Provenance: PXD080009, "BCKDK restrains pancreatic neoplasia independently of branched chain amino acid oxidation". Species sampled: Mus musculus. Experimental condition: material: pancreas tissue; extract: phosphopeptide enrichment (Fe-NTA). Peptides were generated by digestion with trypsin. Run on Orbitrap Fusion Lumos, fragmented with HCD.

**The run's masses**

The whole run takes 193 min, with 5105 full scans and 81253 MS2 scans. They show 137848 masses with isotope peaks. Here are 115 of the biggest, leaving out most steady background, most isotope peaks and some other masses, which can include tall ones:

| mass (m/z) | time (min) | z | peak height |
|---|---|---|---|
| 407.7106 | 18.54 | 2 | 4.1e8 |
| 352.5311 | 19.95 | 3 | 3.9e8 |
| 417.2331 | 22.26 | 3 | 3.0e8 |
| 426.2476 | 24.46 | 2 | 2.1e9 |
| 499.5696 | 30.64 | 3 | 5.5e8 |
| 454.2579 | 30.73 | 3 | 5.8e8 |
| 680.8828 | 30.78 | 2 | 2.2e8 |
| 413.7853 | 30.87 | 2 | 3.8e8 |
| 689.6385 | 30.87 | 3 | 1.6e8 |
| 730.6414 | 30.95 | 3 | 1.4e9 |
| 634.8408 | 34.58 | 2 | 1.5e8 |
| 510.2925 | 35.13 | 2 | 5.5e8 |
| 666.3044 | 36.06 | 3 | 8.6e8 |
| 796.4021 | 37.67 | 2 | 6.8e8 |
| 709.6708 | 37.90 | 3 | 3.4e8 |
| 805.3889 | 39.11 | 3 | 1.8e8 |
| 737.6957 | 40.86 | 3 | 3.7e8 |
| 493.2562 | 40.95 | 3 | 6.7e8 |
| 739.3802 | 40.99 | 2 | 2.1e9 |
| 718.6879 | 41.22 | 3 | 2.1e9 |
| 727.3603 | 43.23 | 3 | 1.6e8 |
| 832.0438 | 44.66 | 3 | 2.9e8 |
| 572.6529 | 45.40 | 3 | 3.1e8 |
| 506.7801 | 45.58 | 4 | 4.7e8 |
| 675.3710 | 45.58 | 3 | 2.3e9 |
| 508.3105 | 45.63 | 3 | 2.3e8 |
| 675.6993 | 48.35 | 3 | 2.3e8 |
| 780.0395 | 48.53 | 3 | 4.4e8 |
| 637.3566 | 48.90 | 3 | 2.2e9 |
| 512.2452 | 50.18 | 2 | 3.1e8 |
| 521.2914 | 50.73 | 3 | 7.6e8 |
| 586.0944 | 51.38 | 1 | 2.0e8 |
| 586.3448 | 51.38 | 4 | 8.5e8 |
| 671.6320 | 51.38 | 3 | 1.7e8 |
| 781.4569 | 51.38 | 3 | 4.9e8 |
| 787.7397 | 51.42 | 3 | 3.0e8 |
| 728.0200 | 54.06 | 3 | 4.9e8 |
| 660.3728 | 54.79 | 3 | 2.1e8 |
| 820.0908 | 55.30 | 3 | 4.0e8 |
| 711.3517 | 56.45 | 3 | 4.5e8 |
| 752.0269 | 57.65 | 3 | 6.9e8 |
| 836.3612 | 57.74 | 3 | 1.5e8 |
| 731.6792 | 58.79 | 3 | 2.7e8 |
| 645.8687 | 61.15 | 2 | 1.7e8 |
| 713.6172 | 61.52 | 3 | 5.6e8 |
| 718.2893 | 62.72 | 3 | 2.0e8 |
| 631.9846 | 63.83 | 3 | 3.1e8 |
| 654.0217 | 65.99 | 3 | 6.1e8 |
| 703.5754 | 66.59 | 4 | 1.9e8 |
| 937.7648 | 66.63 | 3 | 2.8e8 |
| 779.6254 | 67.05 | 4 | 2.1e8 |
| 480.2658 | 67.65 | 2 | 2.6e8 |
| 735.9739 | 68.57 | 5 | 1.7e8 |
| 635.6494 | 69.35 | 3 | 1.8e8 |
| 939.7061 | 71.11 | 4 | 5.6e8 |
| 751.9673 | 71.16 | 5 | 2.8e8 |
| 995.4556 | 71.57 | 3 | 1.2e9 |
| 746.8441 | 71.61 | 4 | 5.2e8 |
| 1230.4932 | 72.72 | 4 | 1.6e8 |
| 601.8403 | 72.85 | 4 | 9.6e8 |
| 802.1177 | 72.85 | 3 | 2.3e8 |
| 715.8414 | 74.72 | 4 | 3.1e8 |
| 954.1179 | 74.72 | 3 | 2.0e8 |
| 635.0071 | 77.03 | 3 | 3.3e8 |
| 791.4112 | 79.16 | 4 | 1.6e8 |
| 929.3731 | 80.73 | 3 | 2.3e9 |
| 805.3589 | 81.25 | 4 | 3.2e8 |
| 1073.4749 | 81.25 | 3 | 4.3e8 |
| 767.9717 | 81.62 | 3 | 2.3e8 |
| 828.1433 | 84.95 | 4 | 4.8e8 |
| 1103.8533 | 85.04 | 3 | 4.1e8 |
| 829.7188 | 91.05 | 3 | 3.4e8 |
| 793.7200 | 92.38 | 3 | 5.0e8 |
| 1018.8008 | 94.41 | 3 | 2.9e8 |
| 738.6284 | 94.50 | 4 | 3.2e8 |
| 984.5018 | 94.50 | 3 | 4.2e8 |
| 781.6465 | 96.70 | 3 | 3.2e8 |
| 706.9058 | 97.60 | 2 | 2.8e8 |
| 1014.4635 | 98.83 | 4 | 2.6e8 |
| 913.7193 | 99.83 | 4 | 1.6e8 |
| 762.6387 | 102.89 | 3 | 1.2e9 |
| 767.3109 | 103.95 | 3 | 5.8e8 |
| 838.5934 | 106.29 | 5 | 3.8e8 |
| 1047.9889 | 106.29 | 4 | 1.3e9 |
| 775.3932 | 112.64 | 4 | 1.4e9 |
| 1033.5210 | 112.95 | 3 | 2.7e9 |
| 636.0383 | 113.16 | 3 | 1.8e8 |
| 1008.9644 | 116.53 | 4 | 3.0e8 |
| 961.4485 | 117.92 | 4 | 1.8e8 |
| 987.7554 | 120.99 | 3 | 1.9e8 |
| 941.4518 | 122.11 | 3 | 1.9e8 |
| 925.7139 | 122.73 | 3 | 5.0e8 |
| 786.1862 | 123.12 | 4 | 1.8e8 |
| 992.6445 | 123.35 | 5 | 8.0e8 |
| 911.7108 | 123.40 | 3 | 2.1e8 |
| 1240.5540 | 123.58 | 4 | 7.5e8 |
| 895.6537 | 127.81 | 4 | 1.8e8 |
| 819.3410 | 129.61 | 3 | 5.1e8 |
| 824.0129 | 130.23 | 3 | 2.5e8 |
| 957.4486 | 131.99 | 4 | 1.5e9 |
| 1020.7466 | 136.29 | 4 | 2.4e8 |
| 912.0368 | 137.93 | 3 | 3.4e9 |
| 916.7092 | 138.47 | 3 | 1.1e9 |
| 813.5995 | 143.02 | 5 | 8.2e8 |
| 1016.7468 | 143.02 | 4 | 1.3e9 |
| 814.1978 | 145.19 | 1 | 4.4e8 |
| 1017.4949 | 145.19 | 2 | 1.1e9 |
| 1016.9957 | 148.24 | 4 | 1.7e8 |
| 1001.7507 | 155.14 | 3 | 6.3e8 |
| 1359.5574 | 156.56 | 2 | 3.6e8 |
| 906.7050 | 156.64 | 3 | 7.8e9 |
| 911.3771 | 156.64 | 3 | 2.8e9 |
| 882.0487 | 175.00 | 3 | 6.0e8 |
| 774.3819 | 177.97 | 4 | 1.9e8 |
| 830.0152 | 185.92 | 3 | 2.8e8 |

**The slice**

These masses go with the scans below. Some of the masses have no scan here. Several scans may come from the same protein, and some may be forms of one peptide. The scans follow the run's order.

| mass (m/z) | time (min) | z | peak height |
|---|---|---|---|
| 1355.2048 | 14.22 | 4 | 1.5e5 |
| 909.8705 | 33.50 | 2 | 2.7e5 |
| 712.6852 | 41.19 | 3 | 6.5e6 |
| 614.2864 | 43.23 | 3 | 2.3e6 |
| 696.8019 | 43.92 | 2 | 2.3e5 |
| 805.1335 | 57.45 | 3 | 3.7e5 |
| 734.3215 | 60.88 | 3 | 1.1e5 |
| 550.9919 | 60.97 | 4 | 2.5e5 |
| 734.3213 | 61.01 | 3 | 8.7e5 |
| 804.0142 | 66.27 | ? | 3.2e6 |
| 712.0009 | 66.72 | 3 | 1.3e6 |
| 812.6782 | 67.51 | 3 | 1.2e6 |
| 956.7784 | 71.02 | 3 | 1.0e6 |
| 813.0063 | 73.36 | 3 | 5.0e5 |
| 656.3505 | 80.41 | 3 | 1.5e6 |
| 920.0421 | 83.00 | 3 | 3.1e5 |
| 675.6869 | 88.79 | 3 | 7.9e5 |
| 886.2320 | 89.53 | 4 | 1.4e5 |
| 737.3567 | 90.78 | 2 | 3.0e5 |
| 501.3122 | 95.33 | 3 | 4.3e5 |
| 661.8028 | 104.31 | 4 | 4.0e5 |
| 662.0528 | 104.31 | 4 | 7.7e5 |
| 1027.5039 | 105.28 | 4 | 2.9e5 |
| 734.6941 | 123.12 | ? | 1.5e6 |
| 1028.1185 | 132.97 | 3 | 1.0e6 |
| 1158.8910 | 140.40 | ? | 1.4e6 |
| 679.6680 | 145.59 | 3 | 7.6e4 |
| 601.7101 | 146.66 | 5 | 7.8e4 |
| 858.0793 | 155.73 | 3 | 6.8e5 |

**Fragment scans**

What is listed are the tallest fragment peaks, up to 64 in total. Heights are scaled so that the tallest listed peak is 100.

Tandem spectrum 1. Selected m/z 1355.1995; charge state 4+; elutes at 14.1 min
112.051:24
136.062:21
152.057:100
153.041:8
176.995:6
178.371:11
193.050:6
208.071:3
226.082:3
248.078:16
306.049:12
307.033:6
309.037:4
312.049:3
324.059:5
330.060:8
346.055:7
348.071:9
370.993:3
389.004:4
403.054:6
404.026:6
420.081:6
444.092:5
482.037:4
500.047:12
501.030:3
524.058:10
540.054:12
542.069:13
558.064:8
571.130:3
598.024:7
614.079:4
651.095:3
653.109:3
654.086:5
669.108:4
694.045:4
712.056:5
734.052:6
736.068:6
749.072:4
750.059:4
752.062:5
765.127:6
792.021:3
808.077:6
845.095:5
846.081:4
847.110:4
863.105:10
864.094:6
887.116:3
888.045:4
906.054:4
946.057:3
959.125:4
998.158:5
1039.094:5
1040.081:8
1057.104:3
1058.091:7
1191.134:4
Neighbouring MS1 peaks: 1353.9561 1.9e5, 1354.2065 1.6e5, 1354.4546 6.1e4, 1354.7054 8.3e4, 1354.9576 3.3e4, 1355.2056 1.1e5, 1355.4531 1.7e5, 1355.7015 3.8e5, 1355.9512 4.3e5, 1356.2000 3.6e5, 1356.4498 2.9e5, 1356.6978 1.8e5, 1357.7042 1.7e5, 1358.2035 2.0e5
Annotated peaks: nothing assigned
Best match: unidentified

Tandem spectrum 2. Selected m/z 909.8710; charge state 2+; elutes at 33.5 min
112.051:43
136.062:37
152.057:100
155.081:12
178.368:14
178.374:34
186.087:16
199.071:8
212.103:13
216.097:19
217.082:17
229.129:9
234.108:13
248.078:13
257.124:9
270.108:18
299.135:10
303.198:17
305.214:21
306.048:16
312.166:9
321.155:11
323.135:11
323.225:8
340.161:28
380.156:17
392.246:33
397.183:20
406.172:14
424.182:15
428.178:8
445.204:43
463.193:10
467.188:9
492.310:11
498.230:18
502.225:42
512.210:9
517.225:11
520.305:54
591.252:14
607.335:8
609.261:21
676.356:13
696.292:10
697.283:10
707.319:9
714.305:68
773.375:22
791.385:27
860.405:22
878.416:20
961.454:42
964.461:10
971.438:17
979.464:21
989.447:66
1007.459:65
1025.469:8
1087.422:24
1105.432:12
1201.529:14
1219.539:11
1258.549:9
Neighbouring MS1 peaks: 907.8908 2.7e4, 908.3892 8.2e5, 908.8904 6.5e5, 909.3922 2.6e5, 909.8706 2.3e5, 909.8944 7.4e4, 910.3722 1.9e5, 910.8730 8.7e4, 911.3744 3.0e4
Annotated peaks:
ion	m/z
y2	234.108
y5	445.204
y6	502.225
y8	714.305
b1	392.246
b2	520.305
b3	607.335
b7	1105.432
y2-H2O	216.097
y2-NH3	217.082
y5-NH3	428.178
y8-H2O	696.292
y8-NH3	697.283
b4-H3PO4	676.356
b5-H3PO4	791.385
b6-H3PO4	878.416
b7-H3PO4	1007.459
b7-H2O	1087.422
b9-H3PO4	1219.539
a2	492.310
int. GPG	212.103
int. PDG	270.108
int. PGGQ	340.161
int. PDGPG	424.182
intact tag	305.214
Best match: (+304.21)-SQSS(+79.97)DSEPDGPGGQS
Certainty: moderate
Also possible: (+304.21)-SQSSDS(+79.97)EPDGPGGQS (very weak)
The doubt is over which residue is modified.

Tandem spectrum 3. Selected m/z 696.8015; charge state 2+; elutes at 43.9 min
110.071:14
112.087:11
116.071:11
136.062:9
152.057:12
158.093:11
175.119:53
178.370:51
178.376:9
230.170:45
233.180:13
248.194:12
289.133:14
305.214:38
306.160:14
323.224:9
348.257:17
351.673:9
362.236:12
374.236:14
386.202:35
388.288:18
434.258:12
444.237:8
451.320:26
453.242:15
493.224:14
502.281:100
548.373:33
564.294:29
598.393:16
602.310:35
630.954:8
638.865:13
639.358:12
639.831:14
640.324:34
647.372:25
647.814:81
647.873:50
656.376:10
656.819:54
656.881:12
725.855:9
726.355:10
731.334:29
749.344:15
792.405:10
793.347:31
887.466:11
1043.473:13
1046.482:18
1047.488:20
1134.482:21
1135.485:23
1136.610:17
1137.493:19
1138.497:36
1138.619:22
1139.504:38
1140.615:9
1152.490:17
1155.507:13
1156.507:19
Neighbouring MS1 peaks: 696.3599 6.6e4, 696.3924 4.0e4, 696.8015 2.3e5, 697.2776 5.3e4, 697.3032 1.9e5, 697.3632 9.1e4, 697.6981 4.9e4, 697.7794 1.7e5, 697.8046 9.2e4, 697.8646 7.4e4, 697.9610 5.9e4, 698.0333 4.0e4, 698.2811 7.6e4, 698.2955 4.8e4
Annotated peaks:
ion	m/z
y1	175.119
y2	306.160
y4	502.281
b1	362.236
b3	564.294
y1-NH3	158.093
y2-NH3	289.133
y6-H3PO4	731.334
b5-H3PO4	793.347
precursor-H3PO4^2+	647.814
imm. R-NH3	112.087
intact tag	305.214
Best match: (+304.21)-GSDC(+57.02)S(+79.97)PVMR
Certainty: very strong

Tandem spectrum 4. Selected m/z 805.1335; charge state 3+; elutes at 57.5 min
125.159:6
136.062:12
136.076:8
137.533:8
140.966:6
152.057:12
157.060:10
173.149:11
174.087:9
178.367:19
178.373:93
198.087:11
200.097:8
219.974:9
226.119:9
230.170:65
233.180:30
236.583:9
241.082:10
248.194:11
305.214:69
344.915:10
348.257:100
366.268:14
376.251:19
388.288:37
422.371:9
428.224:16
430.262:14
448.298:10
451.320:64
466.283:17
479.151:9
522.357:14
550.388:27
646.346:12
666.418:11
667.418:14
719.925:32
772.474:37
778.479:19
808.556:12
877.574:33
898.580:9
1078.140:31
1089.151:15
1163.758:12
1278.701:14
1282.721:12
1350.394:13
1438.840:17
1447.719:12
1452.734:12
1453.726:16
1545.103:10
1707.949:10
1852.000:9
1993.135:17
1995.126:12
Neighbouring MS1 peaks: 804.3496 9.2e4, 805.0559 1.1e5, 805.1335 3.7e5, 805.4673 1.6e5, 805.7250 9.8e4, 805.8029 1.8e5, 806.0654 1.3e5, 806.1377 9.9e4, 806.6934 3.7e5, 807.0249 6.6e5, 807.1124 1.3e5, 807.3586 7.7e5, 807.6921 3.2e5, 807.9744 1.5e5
Annotated peaks:
ion	m/z
y1	451.320
y2	522.357
y7	1438.840
y7^2+	719.925
b1	376.251
b2	808.556
b3-H3PO4	877.574
a1	348.257
precursor-H3PO4^3+	772.474
intact tag	305.214
Best match: (+304.21)-AK(+304.21)S(+79.97)PEK(+304.21)EEAK(+304.21)
Certainty: moderate

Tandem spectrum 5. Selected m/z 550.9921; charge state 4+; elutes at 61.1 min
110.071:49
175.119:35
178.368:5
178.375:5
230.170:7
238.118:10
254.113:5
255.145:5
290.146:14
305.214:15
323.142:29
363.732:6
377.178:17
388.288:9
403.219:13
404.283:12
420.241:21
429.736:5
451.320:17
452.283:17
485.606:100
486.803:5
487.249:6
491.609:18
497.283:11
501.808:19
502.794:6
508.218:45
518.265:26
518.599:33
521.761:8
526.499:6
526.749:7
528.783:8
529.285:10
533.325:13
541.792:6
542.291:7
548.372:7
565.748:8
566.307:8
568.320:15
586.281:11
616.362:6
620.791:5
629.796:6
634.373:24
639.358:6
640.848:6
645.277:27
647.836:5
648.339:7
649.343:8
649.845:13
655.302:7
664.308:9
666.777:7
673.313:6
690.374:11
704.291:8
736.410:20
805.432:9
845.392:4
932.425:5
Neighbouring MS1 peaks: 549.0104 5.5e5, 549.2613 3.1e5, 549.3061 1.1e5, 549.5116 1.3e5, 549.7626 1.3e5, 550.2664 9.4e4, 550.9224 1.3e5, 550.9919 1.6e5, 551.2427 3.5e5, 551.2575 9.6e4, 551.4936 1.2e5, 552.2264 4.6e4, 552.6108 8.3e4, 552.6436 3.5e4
Annotated peaks:
ion	m/z
y1	175.119
y2	290.146
y3	377.178
y4	508.218
y5	645.277
y5^2+	323.142
y7	845.392
y8	932.425
b1	420.241
b2	533.325
b3	634.373
b5^2+	429.736
b6^2+	487.249
y10-H3PO4^2+	565.748
y12-H3PO4^2+	666.777
b3-H2O	616.362
b7-H3PO4^2+	521.761
b8-H3PO4^2+	586.281
b9-H3PO4^2+	629.796
b10-H3PO4^2+	673.313
precursor-H3PO4^4+	526.499
imm. H	110.071
intact tag	305.214
precursor-H3PO4^4+ 13C	526.749
Best match: (+304.21)-DLTHSDS(+79.97)ESSLHMSDR
Certainty: very strong

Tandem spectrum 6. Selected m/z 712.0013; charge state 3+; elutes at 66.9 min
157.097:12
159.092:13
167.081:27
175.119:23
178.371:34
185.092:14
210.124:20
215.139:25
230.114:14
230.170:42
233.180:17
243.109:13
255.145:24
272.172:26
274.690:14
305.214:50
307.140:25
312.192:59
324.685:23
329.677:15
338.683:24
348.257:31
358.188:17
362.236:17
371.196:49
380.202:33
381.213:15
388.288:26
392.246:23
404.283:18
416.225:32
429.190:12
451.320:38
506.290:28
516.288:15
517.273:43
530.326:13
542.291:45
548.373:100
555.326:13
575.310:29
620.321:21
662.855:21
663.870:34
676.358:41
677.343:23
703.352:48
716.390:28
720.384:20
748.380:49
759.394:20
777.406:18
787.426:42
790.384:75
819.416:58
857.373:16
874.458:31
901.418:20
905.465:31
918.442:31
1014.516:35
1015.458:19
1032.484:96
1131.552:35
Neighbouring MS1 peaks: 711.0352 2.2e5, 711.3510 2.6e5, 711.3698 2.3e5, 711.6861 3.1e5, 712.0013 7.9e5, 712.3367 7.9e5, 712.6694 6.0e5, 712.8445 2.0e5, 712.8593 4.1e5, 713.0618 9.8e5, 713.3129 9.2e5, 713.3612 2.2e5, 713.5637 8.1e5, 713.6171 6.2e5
Annotated peaks:
ion	m/z
y1	175.119
y2	272.172
y4	416.225
y5	517.273
y6	703.352
y7	790.384
y8	918.442
y9	1032.484
y10	1131.552
b1	392.246
b2	506.290
y2-NH3	255.145
y8-NH3	901.418
y9-NH3	1015.458
b3-H3PO4	575.310
b4-H3PO4	676.358
b5-H3PO4	777.406
b5-H2O	857.373
b6-H3PO4	905.465
imm. W	159.092
intact tag	305.214
Best match: (+304.21)-SNS(+79.97)TTQVNQSWTGSPR
Certainty: strong

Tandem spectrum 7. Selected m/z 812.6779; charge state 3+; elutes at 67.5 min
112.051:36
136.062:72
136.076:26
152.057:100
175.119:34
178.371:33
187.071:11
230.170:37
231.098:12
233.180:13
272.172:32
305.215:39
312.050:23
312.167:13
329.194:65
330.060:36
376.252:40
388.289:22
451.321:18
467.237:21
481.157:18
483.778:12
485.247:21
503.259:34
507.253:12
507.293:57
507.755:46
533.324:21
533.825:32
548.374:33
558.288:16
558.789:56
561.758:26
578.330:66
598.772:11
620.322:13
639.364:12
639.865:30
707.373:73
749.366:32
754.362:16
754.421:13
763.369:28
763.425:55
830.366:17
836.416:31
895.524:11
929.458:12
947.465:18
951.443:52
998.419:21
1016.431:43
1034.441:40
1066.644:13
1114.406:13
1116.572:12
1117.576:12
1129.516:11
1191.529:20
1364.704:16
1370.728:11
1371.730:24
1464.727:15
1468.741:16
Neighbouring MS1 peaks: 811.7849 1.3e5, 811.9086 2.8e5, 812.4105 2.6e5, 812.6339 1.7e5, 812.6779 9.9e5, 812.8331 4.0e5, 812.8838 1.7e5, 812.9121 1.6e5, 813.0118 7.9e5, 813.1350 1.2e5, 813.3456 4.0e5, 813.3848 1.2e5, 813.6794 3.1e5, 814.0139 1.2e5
Annotated peaks:
ion	m/z
y1	175.119
y3	329.194
y10	1114.406
b1	376.252
b2	507.293
b3	578.330
b4	707.373
b5	836.416
b6	951.443
y3-NH3	312.167
y5-H3PO4	485.247
y8-H3PO4	830.366
y10-H3PO4	1016.431
y11-H3PO4	1129.516
b9-H2O	1191.529
intact tag	305.215
Best match: (+304.21)-AMAEEDNGSIGEETDSS(+79.97)PGR
Certainty: weak
Also possible: (+304.21)-AMAEEDNGSIGEET(+79.97)DSSPGR (very weak); (+304.21)-AMAEEDNGSIGEETDS(+79.97)SPGR (very weak)
The doubt is over which residue is modified.

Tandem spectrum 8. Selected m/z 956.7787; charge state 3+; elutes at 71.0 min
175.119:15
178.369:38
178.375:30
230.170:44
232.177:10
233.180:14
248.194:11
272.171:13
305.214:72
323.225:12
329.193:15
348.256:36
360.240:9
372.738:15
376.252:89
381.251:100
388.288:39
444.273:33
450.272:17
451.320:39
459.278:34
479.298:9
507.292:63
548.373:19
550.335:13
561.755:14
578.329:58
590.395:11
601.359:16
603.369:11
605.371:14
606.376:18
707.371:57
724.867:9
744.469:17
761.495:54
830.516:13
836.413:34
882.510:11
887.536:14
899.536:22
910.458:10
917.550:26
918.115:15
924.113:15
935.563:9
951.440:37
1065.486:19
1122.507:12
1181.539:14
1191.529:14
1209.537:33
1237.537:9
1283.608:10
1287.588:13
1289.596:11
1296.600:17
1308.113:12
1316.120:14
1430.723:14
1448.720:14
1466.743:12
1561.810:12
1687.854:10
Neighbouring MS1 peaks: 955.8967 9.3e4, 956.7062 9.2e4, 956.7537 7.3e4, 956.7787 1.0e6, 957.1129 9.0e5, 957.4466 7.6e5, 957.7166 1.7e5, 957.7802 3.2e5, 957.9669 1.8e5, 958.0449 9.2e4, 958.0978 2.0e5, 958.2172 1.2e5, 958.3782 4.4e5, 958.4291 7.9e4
Annotated peaks:
ion	m/z
y1	451.320
y4	761.495
y4^2+	381.251
b1	376.252
b2	507.292
b3	578.329
b4	707.371
b5	836.413
b6	951.440
b7	1065.486
b8	1122.507
b9	1209.537
y2-NH3	590.395
y4-NH3	744.469
y4-NH3^2+	372.738
y5-H3PO4	830.516
y6-H3PO4	917.550
y6-H3PO4^2+	459.278
y11-H3PO4	1448.720
y11-H3PO4^2+	724.867
y12-H3PO4	1561.810
y15-H3PO4^2+	910.458
b9-H2O	1191.529
a1	348.256
a2	479.298
a3	550.335
a9	1181.539
precursor-H3PO4^3+	924.113
intact tag	305.214
Best match: (+304.21)-AMAEEDNGSIGEETDSS(+79.97)PGRK(+304.21)
Certainty: strong

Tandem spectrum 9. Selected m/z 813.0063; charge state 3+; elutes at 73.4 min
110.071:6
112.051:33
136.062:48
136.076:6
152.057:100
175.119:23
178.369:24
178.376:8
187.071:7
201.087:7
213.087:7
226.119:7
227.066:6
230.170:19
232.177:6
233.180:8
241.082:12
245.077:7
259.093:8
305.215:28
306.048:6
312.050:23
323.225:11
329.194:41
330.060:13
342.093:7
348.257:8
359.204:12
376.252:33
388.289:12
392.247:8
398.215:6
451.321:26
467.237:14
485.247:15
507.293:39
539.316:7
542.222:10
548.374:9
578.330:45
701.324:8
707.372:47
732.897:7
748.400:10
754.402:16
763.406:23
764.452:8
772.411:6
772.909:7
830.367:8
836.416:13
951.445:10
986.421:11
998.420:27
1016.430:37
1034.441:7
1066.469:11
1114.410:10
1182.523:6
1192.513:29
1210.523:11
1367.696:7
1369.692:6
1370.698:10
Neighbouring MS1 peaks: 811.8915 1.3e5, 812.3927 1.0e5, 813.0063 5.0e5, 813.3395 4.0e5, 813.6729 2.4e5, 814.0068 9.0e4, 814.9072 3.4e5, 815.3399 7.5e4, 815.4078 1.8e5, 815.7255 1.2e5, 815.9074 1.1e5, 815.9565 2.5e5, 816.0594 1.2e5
Relative to scan 8, the neutral mass is about 431.32 Da lighter. The peaks in common include that scan's b1, b2, b3, b4, b5 and b6.
Annotated peaks:
ion	m/z
y1	175.119
y3	329.194
y10	1114.410
b1	376.252
b2	507.293
b3	578.330
b4	707.372
b5	836.416
b6	951.445
b7	1066.469
b9	1210.523
y4-H2O	398.215
y5-H2O	485.247
y7-H3PO4	701.324
y8-H3PO4	830.367
y10-H3PO4	1016.430
b9-H2O	1192.513
a1	348.257
a9	1182.523
intact tag	305.215
Best match: (+304.21)-AMAEEDN(+0.98)GSIGEET(+79.97)DSSPGR
Certainty: strong

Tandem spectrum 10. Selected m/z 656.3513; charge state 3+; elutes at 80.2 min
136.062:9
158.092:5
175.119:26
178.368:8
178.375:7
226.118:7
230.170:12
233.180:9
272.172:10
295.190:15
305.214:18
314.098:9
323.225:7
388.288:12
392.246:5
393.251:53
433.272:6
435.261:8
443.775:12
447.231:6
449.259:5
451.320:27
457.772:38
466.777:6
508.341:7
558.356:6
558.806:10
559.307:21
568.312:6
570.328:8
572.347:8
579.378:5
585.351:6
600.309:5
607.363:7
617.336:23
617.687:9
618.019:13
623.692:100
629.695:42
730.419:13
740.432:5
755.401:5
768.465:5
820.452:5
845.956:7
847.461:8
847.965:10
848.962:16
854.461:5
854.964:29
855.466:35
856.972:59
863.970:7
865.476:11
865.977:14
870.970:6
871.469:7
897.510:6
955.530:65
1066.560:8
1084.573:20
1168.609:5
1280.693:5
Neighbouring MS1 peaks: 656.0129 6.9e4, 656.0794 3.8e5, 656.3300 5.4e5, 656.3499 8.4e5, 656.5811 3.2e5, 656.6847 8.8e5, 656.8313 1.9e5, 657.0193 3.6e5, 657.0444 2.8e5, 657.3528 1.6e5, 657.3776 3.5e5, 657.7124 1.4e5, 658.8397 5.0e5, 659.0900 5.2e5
Annotated peaks:
ion	m/z
y1	175.119
y4	447.231
y6	617.336
y7	730.419
y9	955.530
y10	1084.573
b1	433.272
b2^2+	295.190
y1-NH3	158.092
y6-NH3	600.309
y10-H2O	1066.560
y12-H3PO4	1280.693
b2-NH3	572.347
b4-H3PO4^2+	393.251
b5-H3PO4^2+	457.772
b7-H3PO4^2+	570.328
b11-H3PO4^2+	740.432
precursor-H3PO4^3+	623.692
int. PQ	226.118
intact tag	305.214
Best match: (+304.21)-QRLT(+79.97)EPQLGLGSQR
Certainty: very strong

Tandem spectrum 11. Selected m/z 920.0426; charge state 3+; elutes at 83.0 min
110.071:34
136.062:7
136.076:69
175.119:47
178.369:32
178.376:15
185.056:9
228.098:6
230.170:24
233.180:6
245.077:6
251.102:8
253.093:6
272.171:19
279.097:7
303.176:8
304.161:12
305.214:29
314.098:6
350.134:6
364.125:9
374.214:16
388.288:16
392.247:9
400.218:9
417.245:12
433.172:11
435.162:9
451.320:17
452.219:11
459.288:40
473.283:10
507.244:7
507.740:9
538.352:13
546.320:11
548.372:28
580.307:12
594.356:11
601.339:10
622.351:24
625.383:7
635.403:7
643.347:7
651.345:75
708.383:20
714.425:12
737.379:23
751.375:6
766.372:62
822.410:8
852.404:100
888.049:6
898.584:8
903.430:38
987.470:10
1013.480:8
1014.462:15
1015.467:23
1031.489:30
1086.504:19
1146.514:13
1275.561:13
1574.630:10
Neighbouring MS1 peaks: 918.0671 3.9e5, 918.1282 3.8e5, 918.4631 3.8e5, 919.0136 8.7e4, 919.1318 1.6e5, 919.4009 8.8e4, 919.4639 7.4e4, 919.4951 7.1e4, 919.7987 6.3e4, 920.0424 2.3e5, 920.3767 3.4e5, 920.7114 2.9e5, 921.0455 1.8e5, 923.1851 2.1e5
Annotated peaks:
ion	m/z
y1	175.119
y2	304.161
y3	417.245
y4	580.307
y5	651.345
y6	766.372
y7	903.430
y7^2+	452.219
y8	1031.489
y9	1146.514
y10	1275.561
b2	459.288
b3	622.351
b4	737.379
b5	852.404
b6	1015.467
b7	1086.504
y3-NH3	400.218
y8-H2O	1013.480
y8-NH3	1014.462
y8-H2O^2+	507.244
y8-NH3^2+	507.740
y13-H3PO4	1574.630
a3	594.356
a6	987.470
int. DE	245.077
int. YD-CO	251.102
int. HD	253.093
int. YD	279.097
int. DYA	350.134
imm. H	110.071
imm. Y	136.076
intact tag	305.214
Best match: (+304.21)-PGYDDYADS(+79.97)DEDQHDAYLER
Certainty: very strong

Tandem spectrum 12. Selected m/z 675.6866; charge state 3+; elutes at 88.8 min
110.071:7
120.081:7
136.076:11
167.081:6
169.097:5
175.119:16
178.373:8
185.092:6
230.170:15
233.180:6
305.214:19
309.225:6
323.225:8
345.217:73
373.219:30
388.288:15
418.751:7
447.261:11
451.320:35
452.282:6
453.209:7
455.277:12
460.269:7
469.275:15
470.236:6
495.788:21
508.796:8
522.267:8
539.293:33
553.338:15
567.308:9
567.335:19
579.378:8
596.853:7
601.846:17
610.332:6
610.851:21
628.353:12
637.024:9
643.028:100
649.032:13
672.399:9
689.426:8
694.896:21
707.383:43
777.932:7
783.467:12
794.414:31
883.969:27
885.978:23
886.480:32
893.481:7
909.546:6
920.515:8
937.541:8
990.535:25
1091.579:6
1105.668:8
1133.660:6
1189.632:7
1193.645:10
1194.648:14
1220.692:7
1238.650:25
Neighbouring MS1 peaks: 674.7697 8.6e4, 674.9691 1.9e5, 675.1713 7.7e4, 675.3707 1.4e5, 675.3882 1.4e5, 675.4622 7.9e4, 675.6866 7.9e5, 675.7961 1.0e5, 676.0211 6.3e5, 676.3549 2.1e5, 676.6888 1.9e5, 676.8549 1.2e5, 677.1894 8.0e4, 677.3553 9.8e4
Annotated peaks:
ion	m/z
y1	175.119
y3	373.219
b3	689.426
b3^2+	345.217
b4^2+	418.751
b5	937.541
b5^2+	469.275
b7	1133.660
b7^2+	567.335
b8	1220.692
b8^2+	610.851
b10^2+	694.896
y5-H3PO4	539.293
y6-H3PO4	610.332
y7-H3PO4	707.383
y8-H3PO4	794.414
y9-H3PO4	893.481
y10-H3PO4	990.535
y11-H3PO4	1091.579
y12-H3PO4	1238.650
b3-NH3	672.399
b5-NH3	920.515
b5-H2O^2+	460.269
b6-H2O^2+	508.796
b8-H2O^2+	601.846
b12-H3PO4^2+	777.932
a5	909.546
a7	1105.668
precursor-H3PO4^3+	643.028
int. SP-H2O	167.081
int. PA	169.097
int. SP	185.092
imm. F	120.081
intact tag	305.214
Best match: (+304.21)-RIDFTPVSPAPS(+79.97)PTR
Certainty: very strong

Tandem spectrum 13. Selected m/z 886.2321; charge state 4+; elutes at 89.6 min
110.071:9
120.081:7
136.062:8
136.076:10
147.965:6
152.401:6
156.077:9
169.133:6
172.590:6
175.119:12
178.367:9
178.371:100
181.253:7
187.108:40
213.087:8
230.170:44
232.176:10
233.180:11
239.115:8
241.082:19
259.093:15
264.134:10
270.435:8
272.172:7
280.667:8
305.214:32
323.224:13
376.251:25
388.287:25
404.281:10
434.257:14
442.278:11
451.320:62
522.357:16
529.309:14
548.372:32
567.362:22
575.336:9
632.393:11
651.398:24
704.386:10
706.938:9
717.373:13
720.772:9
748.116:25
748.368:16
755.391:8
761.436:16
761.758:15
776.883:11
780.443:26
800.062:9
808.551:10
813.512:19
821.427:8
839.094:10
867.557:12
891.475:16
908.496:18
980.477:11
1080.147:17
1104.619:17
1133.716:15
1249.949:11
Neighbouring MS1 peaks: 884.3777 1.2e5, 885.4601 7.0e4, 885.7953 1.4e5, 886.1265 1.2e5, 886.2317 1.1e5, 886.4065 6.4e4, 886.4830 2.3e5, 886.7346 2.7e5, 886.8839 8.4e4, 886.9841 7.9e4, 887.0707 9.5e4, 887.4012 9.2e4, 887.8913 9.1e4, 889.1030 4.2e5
Annotated peaks:
ion	m/z
y1	451.320
y2	522.357
y3	651.398
y4	780.443
y5	908.496
y7	1104.619
b1	376.251
b2	808.551
b5	1133.716
b5^2+	567.362
y5-NH3	891.475
b8-H3PO4^2+	867.557
b12-H3PO4^2+	1080.147
intact tag	305.214
Best match: (+304.21)-AK(+304.21)PLDVK(+304.21)S(+79.97)PEAQT(+79.97)PVQEEAK(+304.21)
Certainty: very strong

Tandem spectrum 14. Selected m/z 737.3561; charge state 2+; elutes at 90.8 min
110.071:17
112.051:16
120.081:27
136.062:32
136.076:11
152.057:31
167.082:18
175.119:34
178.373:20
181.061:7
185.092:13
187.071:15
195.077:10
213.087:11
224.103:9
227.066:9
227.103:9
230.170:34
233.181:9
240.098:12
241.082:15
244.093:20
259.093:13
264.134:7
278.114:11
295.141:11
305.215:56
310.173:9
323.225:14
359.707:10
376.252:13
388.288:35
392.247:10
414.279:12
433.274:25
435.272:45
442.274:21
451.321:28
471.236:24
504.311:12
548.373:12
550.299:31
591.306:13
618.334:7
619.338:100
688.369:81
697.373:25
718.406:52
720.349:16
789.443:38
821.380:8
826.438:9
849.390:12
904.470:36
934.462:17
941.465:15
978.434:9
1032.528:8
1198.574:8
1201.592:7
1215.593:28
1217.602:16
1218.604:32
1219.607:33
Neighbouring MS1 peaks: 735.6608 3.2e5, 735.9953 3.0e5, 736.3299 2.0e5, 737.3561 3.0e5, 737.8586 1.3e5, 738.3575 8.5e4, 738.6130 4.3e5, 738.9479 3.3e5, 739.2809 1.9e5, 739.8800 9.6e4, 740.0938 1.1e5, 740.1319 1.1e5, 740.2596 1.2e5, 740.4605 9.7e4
Annotated peaks:
ion	m/z
y1	175.119
y3	435.272
y4	550.299
b1	442.274
y7-H3PO4	821.380
y8-H3PO4	934.462
b5-H3PO4	826.438
b6-H3PO4	941.465
b6-H3PO4^2+	471.236
a1	414.279
precursor-H3PO4^2+	688.369
imm. H	110.071
imm. F	120.081
intact tag	305.215
Best match: (+304.21)-HLS(+79.97)SDDLFR
Certainty: weak
Also possible: (+304.21)-HLSS(+79.97)DDLFR (weak)
The doubt is over which residue is modified.

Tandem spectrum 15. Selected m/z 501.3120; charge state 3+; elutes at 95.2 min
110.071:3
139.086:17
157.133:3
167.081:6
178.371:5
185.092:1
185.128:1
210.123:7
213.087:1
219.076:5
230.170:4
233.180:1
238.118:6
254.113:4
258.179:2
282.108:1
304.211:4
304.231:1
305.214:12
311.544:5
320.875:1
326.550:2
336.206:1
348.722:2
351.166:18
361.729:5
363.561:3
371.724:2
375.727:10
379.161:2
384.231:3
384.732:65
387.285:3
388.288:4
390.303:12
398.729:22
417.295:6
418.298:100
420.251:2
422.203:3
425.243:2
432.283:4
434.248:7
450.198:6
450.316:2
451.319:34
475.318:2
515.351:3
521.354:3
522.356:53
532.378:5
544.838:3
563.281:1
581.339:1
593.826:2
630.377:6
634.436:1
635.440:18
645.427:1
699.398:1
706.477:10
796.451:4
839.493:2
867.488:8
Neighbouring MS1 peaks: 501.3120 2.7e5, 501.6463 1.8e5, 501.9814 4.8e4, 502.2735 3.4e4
Annotated peaks:
ion	m/z
y1	451.319
y2	522.356
y3	635.440
y4	706.477
b1	418.298
b2	515.351
b3	630.377
b4	699.398
b5	796.451
b6	867.488
a1	390.303
a6	839.493
int. S(-18.01)P-CO	139.086
int. AL-CO	157.133
int. S(-18.01)P	167.081
int. PD-CO	185.092
int. AL	185.128
int. PD	213.087
int. S(-18.01)PA	238.118
int. PDS(-18.01)	282.108
int. PDS(-18.01)P	379.161
int. PDS(-18.01)PA	450.198
int. PDS(-18.01)PAL	563.281
intact tag	305.214
Best match: (+304.21)-LPDS(-18.01)PALAK(+304.21)
Certainty: strong

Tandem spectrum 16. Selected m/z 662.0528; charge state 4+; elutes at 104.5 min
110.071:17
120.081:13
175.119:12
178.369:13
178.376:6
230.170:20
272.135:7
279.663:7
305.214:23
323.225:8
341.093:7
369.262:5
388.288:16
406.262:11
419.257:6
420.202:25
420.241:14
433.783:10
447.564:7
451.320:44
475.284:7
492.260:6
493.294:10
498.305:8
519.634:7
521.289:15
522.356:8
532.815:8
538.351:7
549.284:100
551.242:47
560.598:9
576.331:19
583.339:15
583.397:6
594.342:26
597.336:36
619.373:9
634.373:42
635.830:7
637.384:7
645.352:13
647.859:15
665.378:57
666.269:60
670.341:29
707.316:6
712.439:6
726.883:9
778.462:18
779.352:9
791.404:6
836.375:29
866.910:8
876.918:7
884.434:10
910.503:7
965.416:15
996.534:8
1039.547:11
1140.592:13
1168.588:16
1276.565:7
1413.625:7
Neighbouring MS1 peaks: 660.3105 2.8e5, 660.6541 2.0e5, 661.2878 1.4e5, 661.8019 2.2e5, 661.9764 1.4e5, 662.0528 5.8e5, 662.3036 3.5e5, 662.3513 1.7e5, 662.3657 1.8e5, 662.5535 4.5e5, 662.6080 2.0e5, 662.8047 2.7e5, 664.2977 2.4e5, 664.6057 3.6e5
Annotated peaks:
ion	m/z
y1	175.119
y3	420.202
y4	551.242
y5	666.269
y6	779.352
y7	836.375
y8	965.416
b1	406.262
b2	493.294
b3	594.342
b4	665.378
b5	778.462
b7	996.534
b9^2+	635.830
b12^3+	560.598
y2-NH3	272.135
y11-H3PO4	1276.565
y12-H3PO4	1413.625
y12-H3PO4^2+	707.316
b2-H2O	475.284
b3-H2O	576.331
b10-H3PO4^2+	670.341
b11-H3PO4^2+	726.883
b12-H3PO4^2+	791.404
b14-H3PO4^2+	884.434
a4	637.384
imm. H	110.071
intact tag	305.214
Best match: (+304.21)-TSTAIMSHHS(+79.97)LEEGLDMMNR picked at isotope +1
Certainty: very strong

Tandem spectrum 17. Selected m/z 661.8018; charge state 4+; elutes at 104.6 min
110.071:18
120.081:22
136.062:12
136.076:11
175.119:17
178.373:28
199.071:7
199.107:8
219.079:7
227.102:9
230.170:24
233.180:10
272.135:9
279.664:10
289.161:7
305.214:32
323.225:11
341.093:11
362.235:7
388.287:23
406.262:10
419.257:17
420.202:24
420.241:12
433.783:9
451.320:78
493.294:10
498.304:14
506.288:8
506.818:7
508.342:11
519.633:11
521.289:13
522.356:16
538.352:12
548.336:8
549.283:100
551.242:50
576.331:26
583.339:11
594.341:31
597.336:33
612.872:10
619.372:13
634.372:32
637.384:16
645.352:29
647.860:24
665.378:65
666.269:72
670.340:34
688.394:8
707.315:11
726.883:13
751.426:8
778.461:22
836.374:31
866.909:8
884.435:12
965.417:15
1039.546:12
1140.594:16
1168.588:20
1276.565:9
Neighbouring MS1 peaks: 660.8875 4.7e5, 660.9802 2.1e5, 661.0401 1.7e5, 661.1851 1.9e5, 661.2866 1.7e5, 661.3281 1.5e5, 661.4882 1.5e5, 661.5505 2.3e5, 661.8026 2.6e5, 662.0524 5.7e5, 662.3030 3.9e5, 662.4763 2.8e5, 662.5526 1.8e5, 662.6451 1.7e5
Annotated peaks:
ion	m/z
y1	175.119
y2	289.161
y3	420.202
y4	551.242
y5	666.269
y7	836.374
y8	965.417
b1	406.262
b2	493.294
b3	594.341
b4	665.378
b5	778.461
y2-NH3	272.135
y11-H3PO4	1276.565
y12-H3PO4^2+	707.315
b3-H2O	576.331
b10-H3PO4^2+	670.340
b11-H3PO4^2+	726.883
b14-H3PO4^2+	884.435
a4	637.384
imm. H	110.071
intact tag	305.214
Best match: (+304.21)-TSTAIMSHHS(+79.97)LEEGLDMMNR
Certainty: strong

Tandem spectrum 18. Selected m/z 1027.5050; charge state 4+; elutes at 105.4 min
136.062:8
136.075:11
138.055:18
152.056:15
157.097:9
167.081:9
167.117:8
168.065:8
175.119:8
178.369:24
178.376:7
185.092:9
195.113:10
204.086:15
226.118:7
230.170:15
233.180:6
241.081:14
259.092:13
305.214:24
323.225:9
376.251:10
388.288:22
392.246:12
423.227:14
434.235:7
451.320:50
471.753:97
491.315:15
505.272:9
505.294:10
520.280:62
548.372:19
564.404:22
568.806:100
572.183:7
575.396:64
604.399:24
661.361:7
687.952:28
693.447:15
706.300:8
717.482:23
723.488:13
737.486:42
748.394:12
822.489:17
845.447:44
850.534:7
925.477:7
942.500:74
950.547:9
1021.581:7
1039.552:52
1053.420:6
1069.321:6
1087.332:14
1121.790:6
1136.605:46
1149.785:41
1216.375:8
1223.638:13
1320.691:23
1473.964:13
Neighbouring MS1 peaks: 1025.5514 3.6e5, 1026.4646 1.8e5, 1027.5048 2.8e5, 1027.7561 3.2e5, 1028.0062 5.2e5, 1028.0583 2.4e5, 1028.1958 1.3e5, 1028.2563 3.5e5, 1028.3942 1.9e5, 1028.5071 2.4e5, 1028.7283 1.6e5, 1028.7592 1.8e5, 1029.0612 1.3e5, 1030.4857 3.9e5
Annotated peaks:
ion	m/z
y1	175.119
y4	434.235
y5	505.272
y7	661.361
y8	748.394
y9	845.447
y9^2+	423.227
y10	942.500
y10^2+	471.753
y11	1039.552
y11^2+	520.280
y12	1136.605
y12^2+	568.806
y13	1223.638
y14	1320.691
b1	392.246
b2	491.315
b3	604.399
b4	717.482
b5	1149.785
b5^2+	575.396
b7^2+	687.952
b8	1473.964
b8^2+	737.486
b10^2+	850.534
y10-NH3	925.477
a5	1121.790
int. GV	157.097
int. PS-H2O	167.081
int. PP-CO	167.117
int. PS	185.092
int. PP	195.113
int. PQ	226.118
int. PEDDD	572.183
intact tag	305.214
Best match: (+304.21)-SVLLK(+304.21)PQVPEDDDDS(+79.97)DTDEPSPPPPSGVATSAR
Certainty: moderate
Also possible: (+304.21)-SVLLK(+304.21)PQVPEDDDDSDT(+79.97)DEPSPPPPSGVATSAR (very weak)
The doubt is over which residue is modified.

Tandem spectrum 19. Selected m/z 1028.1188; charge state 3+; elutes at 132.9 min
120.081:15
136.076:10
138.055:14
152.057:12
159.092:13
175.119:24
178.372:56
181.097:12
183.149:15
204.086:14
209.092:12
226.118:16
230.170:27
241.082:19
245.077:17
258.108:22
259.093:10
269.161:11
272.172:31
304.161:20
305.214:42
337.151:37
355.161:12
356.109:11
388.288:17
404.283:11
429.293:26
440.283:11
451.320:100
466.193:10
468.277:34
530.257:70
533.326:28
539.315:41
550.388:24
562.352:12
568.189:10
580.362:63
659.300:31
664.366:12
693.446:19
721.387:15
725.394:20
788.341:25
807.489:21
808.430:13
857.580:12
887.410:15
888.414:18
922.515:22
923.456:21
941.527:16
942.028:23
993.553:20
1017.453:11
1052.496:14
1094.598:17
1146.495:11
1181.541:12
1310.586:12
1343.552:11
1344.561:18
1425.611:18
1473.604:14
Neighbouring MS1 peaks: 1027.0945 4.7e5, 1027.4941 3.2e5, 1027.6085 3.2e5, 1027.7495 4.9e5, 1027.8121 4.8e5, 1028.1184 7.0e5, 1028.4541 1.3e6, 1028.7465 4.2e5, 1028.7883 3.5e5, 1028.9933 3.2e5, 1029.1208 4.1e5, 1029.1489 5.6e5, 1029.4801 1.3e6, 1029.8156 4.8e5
Annotated peaks:
ion	m/z
y1	451.320
y2	580.362
y3	693.446
y4	807.489
y5	922.515
y6	993.553
y7	1094.598
b1	468.277
b2	539.315
b3	725.394
y2-H2O	562.352
b4-H3PO4	808.430
b5-H3PO4	923.456
b6-H3PO4	1052.496
b7-H3PO4	1181.541
b8-H3PO4	1310.586
b9-H3PO4	1425.611
a1	440.283
imm. Y	136.076
imm. W	159.092
intact tag	305.214
Best match: (+304.21)-YAWT(+79.97)DEEEDANS(+79.97)LTADNLEK(+304.21)
Certainty: very strong

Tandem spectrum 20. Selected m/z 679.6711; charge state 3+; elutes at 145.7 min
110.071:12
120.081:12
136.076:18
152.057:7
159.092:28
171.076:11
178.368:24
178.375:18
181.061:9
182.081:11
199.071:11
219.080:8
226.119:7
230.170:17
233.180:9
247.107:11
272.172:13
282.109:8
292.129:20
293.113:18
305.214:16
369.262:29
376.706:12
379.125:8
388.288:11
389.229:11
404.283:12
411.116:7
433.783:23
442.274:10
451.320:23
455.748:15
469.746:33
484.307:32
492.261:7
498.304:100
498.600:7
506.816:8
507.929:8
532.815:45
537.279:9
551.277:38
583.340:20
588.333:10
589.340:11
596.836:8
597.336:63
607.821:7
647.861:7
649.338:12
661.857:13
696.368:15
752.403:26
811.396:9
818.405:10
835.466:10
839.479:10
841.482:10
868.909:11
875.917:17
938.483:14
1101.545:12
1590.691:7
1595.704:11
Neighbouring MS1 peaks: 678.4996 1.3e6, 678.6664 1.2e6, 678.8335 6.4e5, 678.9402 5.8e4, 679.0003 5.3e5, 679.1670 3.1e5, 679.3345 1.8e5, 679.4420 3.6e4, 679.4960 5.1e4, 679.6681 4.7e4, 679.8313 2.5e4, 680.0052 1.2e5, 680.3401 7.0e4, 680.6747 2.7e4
Annotated peaks: nothing assigned
Best match: unidentified

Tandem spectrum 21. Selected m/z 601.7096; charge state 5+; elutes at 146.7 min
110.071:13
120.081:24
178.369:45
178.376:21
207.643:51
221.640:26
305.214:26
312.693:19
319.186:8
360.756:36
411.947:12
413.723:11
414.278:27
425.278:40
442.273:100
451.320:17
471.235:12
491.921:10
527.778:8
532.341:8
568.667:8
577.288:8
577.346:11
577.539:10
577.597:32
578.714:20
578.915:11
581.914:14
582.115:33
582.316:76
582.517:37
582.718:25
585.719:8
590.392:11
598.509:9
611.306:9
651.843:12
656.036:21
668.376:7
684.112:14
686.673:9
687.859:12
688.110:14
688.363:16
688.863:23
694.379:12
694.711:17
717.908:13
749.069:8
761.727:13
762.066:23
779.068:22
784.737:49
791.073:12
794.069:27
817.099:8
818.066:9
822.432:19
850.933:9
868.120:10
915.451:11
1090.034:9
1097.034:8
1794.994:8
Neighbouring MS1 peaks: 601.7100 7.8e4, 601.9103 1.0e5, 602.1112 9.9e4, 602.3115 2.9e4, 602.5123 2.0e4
Annotated peaks:
ion	m/z
y1	451.320
y3^2+	360.756
y4^2+	425.278
y8^2+	668.376
y9^2+	717.908
y13^3+	656.036
y14^3+	694.379
y16^3+	761.727
b1	442.273
b1^2+	221.640
y2-NH3	590.392
b3-H3PO4^2+	312.693
b5-H3PO4^2+	413.723
b6-H3PO4^2+	471.235
b7-H3PO4^2+	527.778
b12-H3PO4^2+	850.933
b13-H3PO4^2+	915.451
a1	414.278
precursor-H3PO4^5+	582.115
imm. H	110.071
imm. F	120.081
intact tag	305.214
precursor-H3PO4^5+ 13C	582.316
precursor-H3PO4^5+ 13C2	582.517
precursor-H3PO4^5+ 13C3	582.718
y14^3+ 13C	694.711
y16^3+ 13C	762.066
Best match: (+304.21)-HLS(+79.97)SDDLFRDVEELDEIRK(+304.21)
Certainty: strong
Also possible: (+304.21)-HLSS(+79.97)DDLFRDVEELDEIRK(+304.21) (very weak)
The doubt is over which residue is modified.

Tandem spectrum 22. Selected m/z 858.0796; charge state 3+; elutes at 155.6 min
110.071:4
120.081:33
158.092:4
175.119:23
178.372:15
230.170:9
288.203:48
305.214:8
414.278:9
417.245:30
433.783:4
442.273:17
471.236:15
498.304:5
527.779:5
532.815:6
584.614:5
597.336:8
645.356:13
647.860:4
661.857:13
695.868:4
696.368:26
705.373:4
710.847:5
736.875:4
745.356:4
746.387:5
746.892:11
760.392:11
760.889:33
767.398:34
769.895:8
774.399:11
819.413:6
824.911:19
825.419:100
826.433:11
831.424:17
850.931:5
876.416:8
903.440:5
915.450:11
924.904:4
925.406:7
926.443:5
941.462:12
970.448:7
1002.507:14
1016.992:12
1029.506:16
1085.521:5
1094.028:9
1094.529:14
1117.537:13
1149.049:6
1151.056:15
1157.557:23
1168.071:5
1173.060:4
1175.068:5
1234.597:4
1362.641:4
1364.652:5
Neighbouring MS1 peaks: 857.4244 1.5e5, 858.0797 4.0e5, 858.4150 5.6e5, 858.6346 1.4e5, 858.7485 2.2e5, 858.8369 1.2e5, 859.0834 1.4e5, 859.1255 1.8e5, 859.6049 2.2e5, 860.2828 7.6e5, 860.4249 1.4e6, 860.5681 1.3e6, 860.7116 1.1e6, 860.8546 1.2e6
Annotated peaks:
ion	m/z
y1	175.119
y2	288.203
y3	417.245
y5	645.356
y6	774.399
y7	903.440
y8	1002.507
y9	1117.537
y12^2+	767.398
y13^2+	824.911
b1	442.273
y1-NH3	158.092
y17-H3PO4^2+	1016.992
b5-H3PO4	826.433
b6-H3PO4	941.462
b6-H3PO4^2+	471.236
b7-H3PO4^2+	527.779
b10-H3PO4^2+	736.875
b12-H3PO4^2+	850.931
b13-H3PO4^2+	915.450
b15-H3PO4^2+	1029.506
b16-H3PO4^2+	1094.028
a1	414.278
precursor-H3PO4^3+	825.419
imm. H	110.071
imm. F	120.081
intact tag	305.214
b16-H3PO4^2+ 13C	1094.529
Best match: (+304.21)-HLS(+79.97)SDDLFRDVEELDEIR
Certainty: weak
Also possible: (+304.21)-HLSS(+79.97)DDLFRDVEELDEIR (weak)
The doubt is over which residue is modified.

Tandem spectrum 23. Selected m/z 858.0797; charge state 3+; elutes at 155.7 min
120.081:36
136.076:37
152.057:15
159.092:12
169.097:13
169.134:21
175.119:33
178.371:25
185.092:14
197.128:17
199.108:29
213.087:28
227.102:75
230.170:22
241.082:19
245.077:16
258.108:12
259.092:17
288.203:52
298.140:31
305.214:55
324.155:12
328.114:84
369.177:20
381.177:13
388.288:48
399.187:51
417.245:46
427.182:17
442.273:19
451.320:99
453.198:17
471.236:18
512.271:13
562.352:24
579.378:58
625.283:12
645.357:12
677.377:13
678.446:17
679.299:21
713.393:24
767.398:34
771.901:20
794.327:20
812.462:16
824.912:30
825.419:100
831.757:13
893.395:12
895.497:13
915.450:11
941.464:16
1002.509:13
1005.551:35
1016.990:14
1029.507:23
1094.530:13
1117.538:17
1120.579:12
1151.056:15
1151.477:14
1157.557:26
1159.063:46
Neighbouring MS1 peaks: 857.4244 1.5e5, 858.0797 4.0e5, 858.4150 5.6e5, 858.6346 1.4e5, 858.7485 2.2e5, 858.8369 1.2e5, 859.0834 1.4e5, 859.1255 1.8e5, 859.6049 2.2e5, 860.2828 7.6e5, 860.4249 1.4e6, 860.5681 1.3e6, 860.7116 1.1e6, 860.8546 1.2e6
Annotated peaks:
ion	m/z
y1	175.119
y2	288.203
y3	417.245
y5	645.357
y8	1002.509
y9	1117.538
y12^2+	767.398
y13^2+	824.912
b1	442.273
y17-H3PO4^2+	1016.990
b6-H3PO4	941.464
b6-H3PO4^2+	471.236
b13-H3PO4^2+	915.450
b15-H3PO4^2+	1029.507
precursor-H3PO4^3+	825.419
imm. F	120.081
intact tag	305.214
Best match: (+304.21)-HLS(+79.97)SDDLFRDVEELDEIR
Certainty: weak
Also possible: (+304.21)-HLSS(+79.97)DDLFRDVEELDEIR (weak)
The doubt is over which residue is modified.

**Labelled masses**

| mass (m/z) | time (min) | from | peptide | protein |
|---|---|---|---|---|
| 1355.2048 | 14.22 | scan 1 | unlabelled | - |
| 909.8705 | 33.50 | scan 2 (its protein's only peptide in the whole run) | (+304.21)-SQSS(+79.97)DSEPDGPGGQS (site uncertain) | Cybc1 (rests on one peptide) |
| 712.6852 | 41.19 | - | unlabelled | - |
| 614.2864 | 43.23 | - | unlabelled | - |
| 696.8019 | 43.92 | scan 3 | (+304.21)-GSDC(+57.02)S(+79.97)PVMR | Sybu |
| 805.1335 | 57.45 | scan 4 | (+304.21)-AK(+304.21)S(+79.97)PEK(+304.21)EEAK(+304.21) (uncertain) | Nefh, if the peptide is right |
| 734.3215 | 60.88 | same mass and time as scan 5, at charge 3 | (+304.21)-DLTHSDS(+79.97)ESSLHMSDR | Stim1 |
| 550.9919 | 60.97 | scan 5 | (+304.21)-DLTHSDS(+79.97)ESSLHMSDR | Stim1 |
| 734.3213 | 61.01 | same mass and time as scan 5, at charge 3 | (+304.21)-DLTHSDS(+79.97)ESSLHMSDR | Stim1 |
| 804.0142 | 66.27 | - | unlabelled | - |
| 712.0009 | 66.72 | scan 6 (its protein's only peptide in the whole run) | (+304.21)-SNS(+79.97)TTQVNQSWTGSPR | Cep131 (rests on one peptide) |
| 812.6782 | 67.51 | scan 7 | (+304.21)-AMAEEDNGSIGEETDSS(+79.97)PGR (site uncertain) | Stim1 |
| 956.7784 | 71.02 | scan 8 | (+304.21)-AMAEEDNGSIGEETDSS(+79.97)PGRK(+304.21) | Stim1 |
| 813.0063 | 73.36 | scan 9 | (+304.21)-AMAEEDN(+0.98)GSIGEET(+79.97)DSSPGR | Stim1 |
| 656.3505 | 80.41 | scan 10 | (+304.21)-QRLT(+79.97)EPQLGLGSQR | Stim1 |
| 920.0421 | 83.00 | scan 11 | (+304.21)-PGYDDYADS(+79.97)DEDQHDAYLER | Ssrp1 |
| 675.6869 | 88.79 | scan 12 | (+304.21)-RIDFTPVSPAPS(+79.97)PTR | Pabir2 |
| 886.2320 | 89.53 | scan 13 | (+304.21)-AK(+304.21)PLDVK(+304.21)S(+79.97)PEAQT(+79.97)PVQEEAK(+304.21) | Nefh |
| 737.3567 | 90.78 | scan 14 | (+304.21)-HLS(+79.97)SDDLFR (site uncertain) | Tceal9 |
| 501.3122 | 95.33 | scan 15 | (+304.21)-LPDS(-18.01)PALAK(+304.21) | Stim1 |
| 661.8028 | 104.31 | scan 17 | (+304.21)-TSTAIMSHHS(+79.97)LEEGLDMMNR | Pabir2 |
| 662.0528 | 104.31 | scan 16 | (+304.21)-TSTAIMSHHS(+79.97)LEEGLDMMNR picked at isotope +1 | Pabir2 |
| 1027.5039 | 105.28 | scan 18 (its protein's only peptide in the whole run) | (+304.21)-SVLLK(+304.21)PQVPEDDDDS(+79.97)DTDEPSPPPPSGVATSAR (site uncertain) | Mlxip (rests on one peptide) |
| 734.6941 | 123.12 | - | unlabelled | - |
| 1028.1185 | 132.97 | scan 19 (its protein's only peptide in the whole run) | (+304.21)-YAWT(+79.97)DEEEDANS(+79.97)LTADNLEK(+304.21) | Cep131 (rests on one peptide) |
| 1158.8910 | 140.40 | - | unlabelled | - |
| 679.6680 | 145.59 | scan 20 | unlabelled | - |
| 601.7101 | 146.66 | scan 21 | (+304.21)-HLS(+79.97)SDDLFRDVEELDEIRK(+304.21) (site uncertain) | Tceal9 |
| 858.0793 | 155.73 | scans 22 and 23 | (+304.21)-HLS(+79.97)SDDLFRDVEELDEIR (site uncertain) | Tceal9 |

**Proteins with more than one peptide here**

- Scans 5, 7, 8, 9, 10 and 15: 5 peptides of Stromal interaction molecule 1 (Stim1, P70302). These scans cover residues 501-530, 572-580 and 652-672 of its 685 residues.
- Scans 6 and 19: 2 peptides of Centrosomal protein of 131 kDa (Cep131, Q62036). These scans cover residues 76-91 and 470-489 of its 1060 residues.
- Scans 12, 16 and 17: 2 peptides of PABIR family member 2 (Pabir2, Q6NZE7). These scans cover residues 49-68 and 108-122 of its 255 residues.
- Scans 14, 21, 22 and 23: 3 peptides of Transcription elongation factor A protein-like 9 (Tceal9, Q9DD24). These scans cover residues 64-82 of its 104 residues.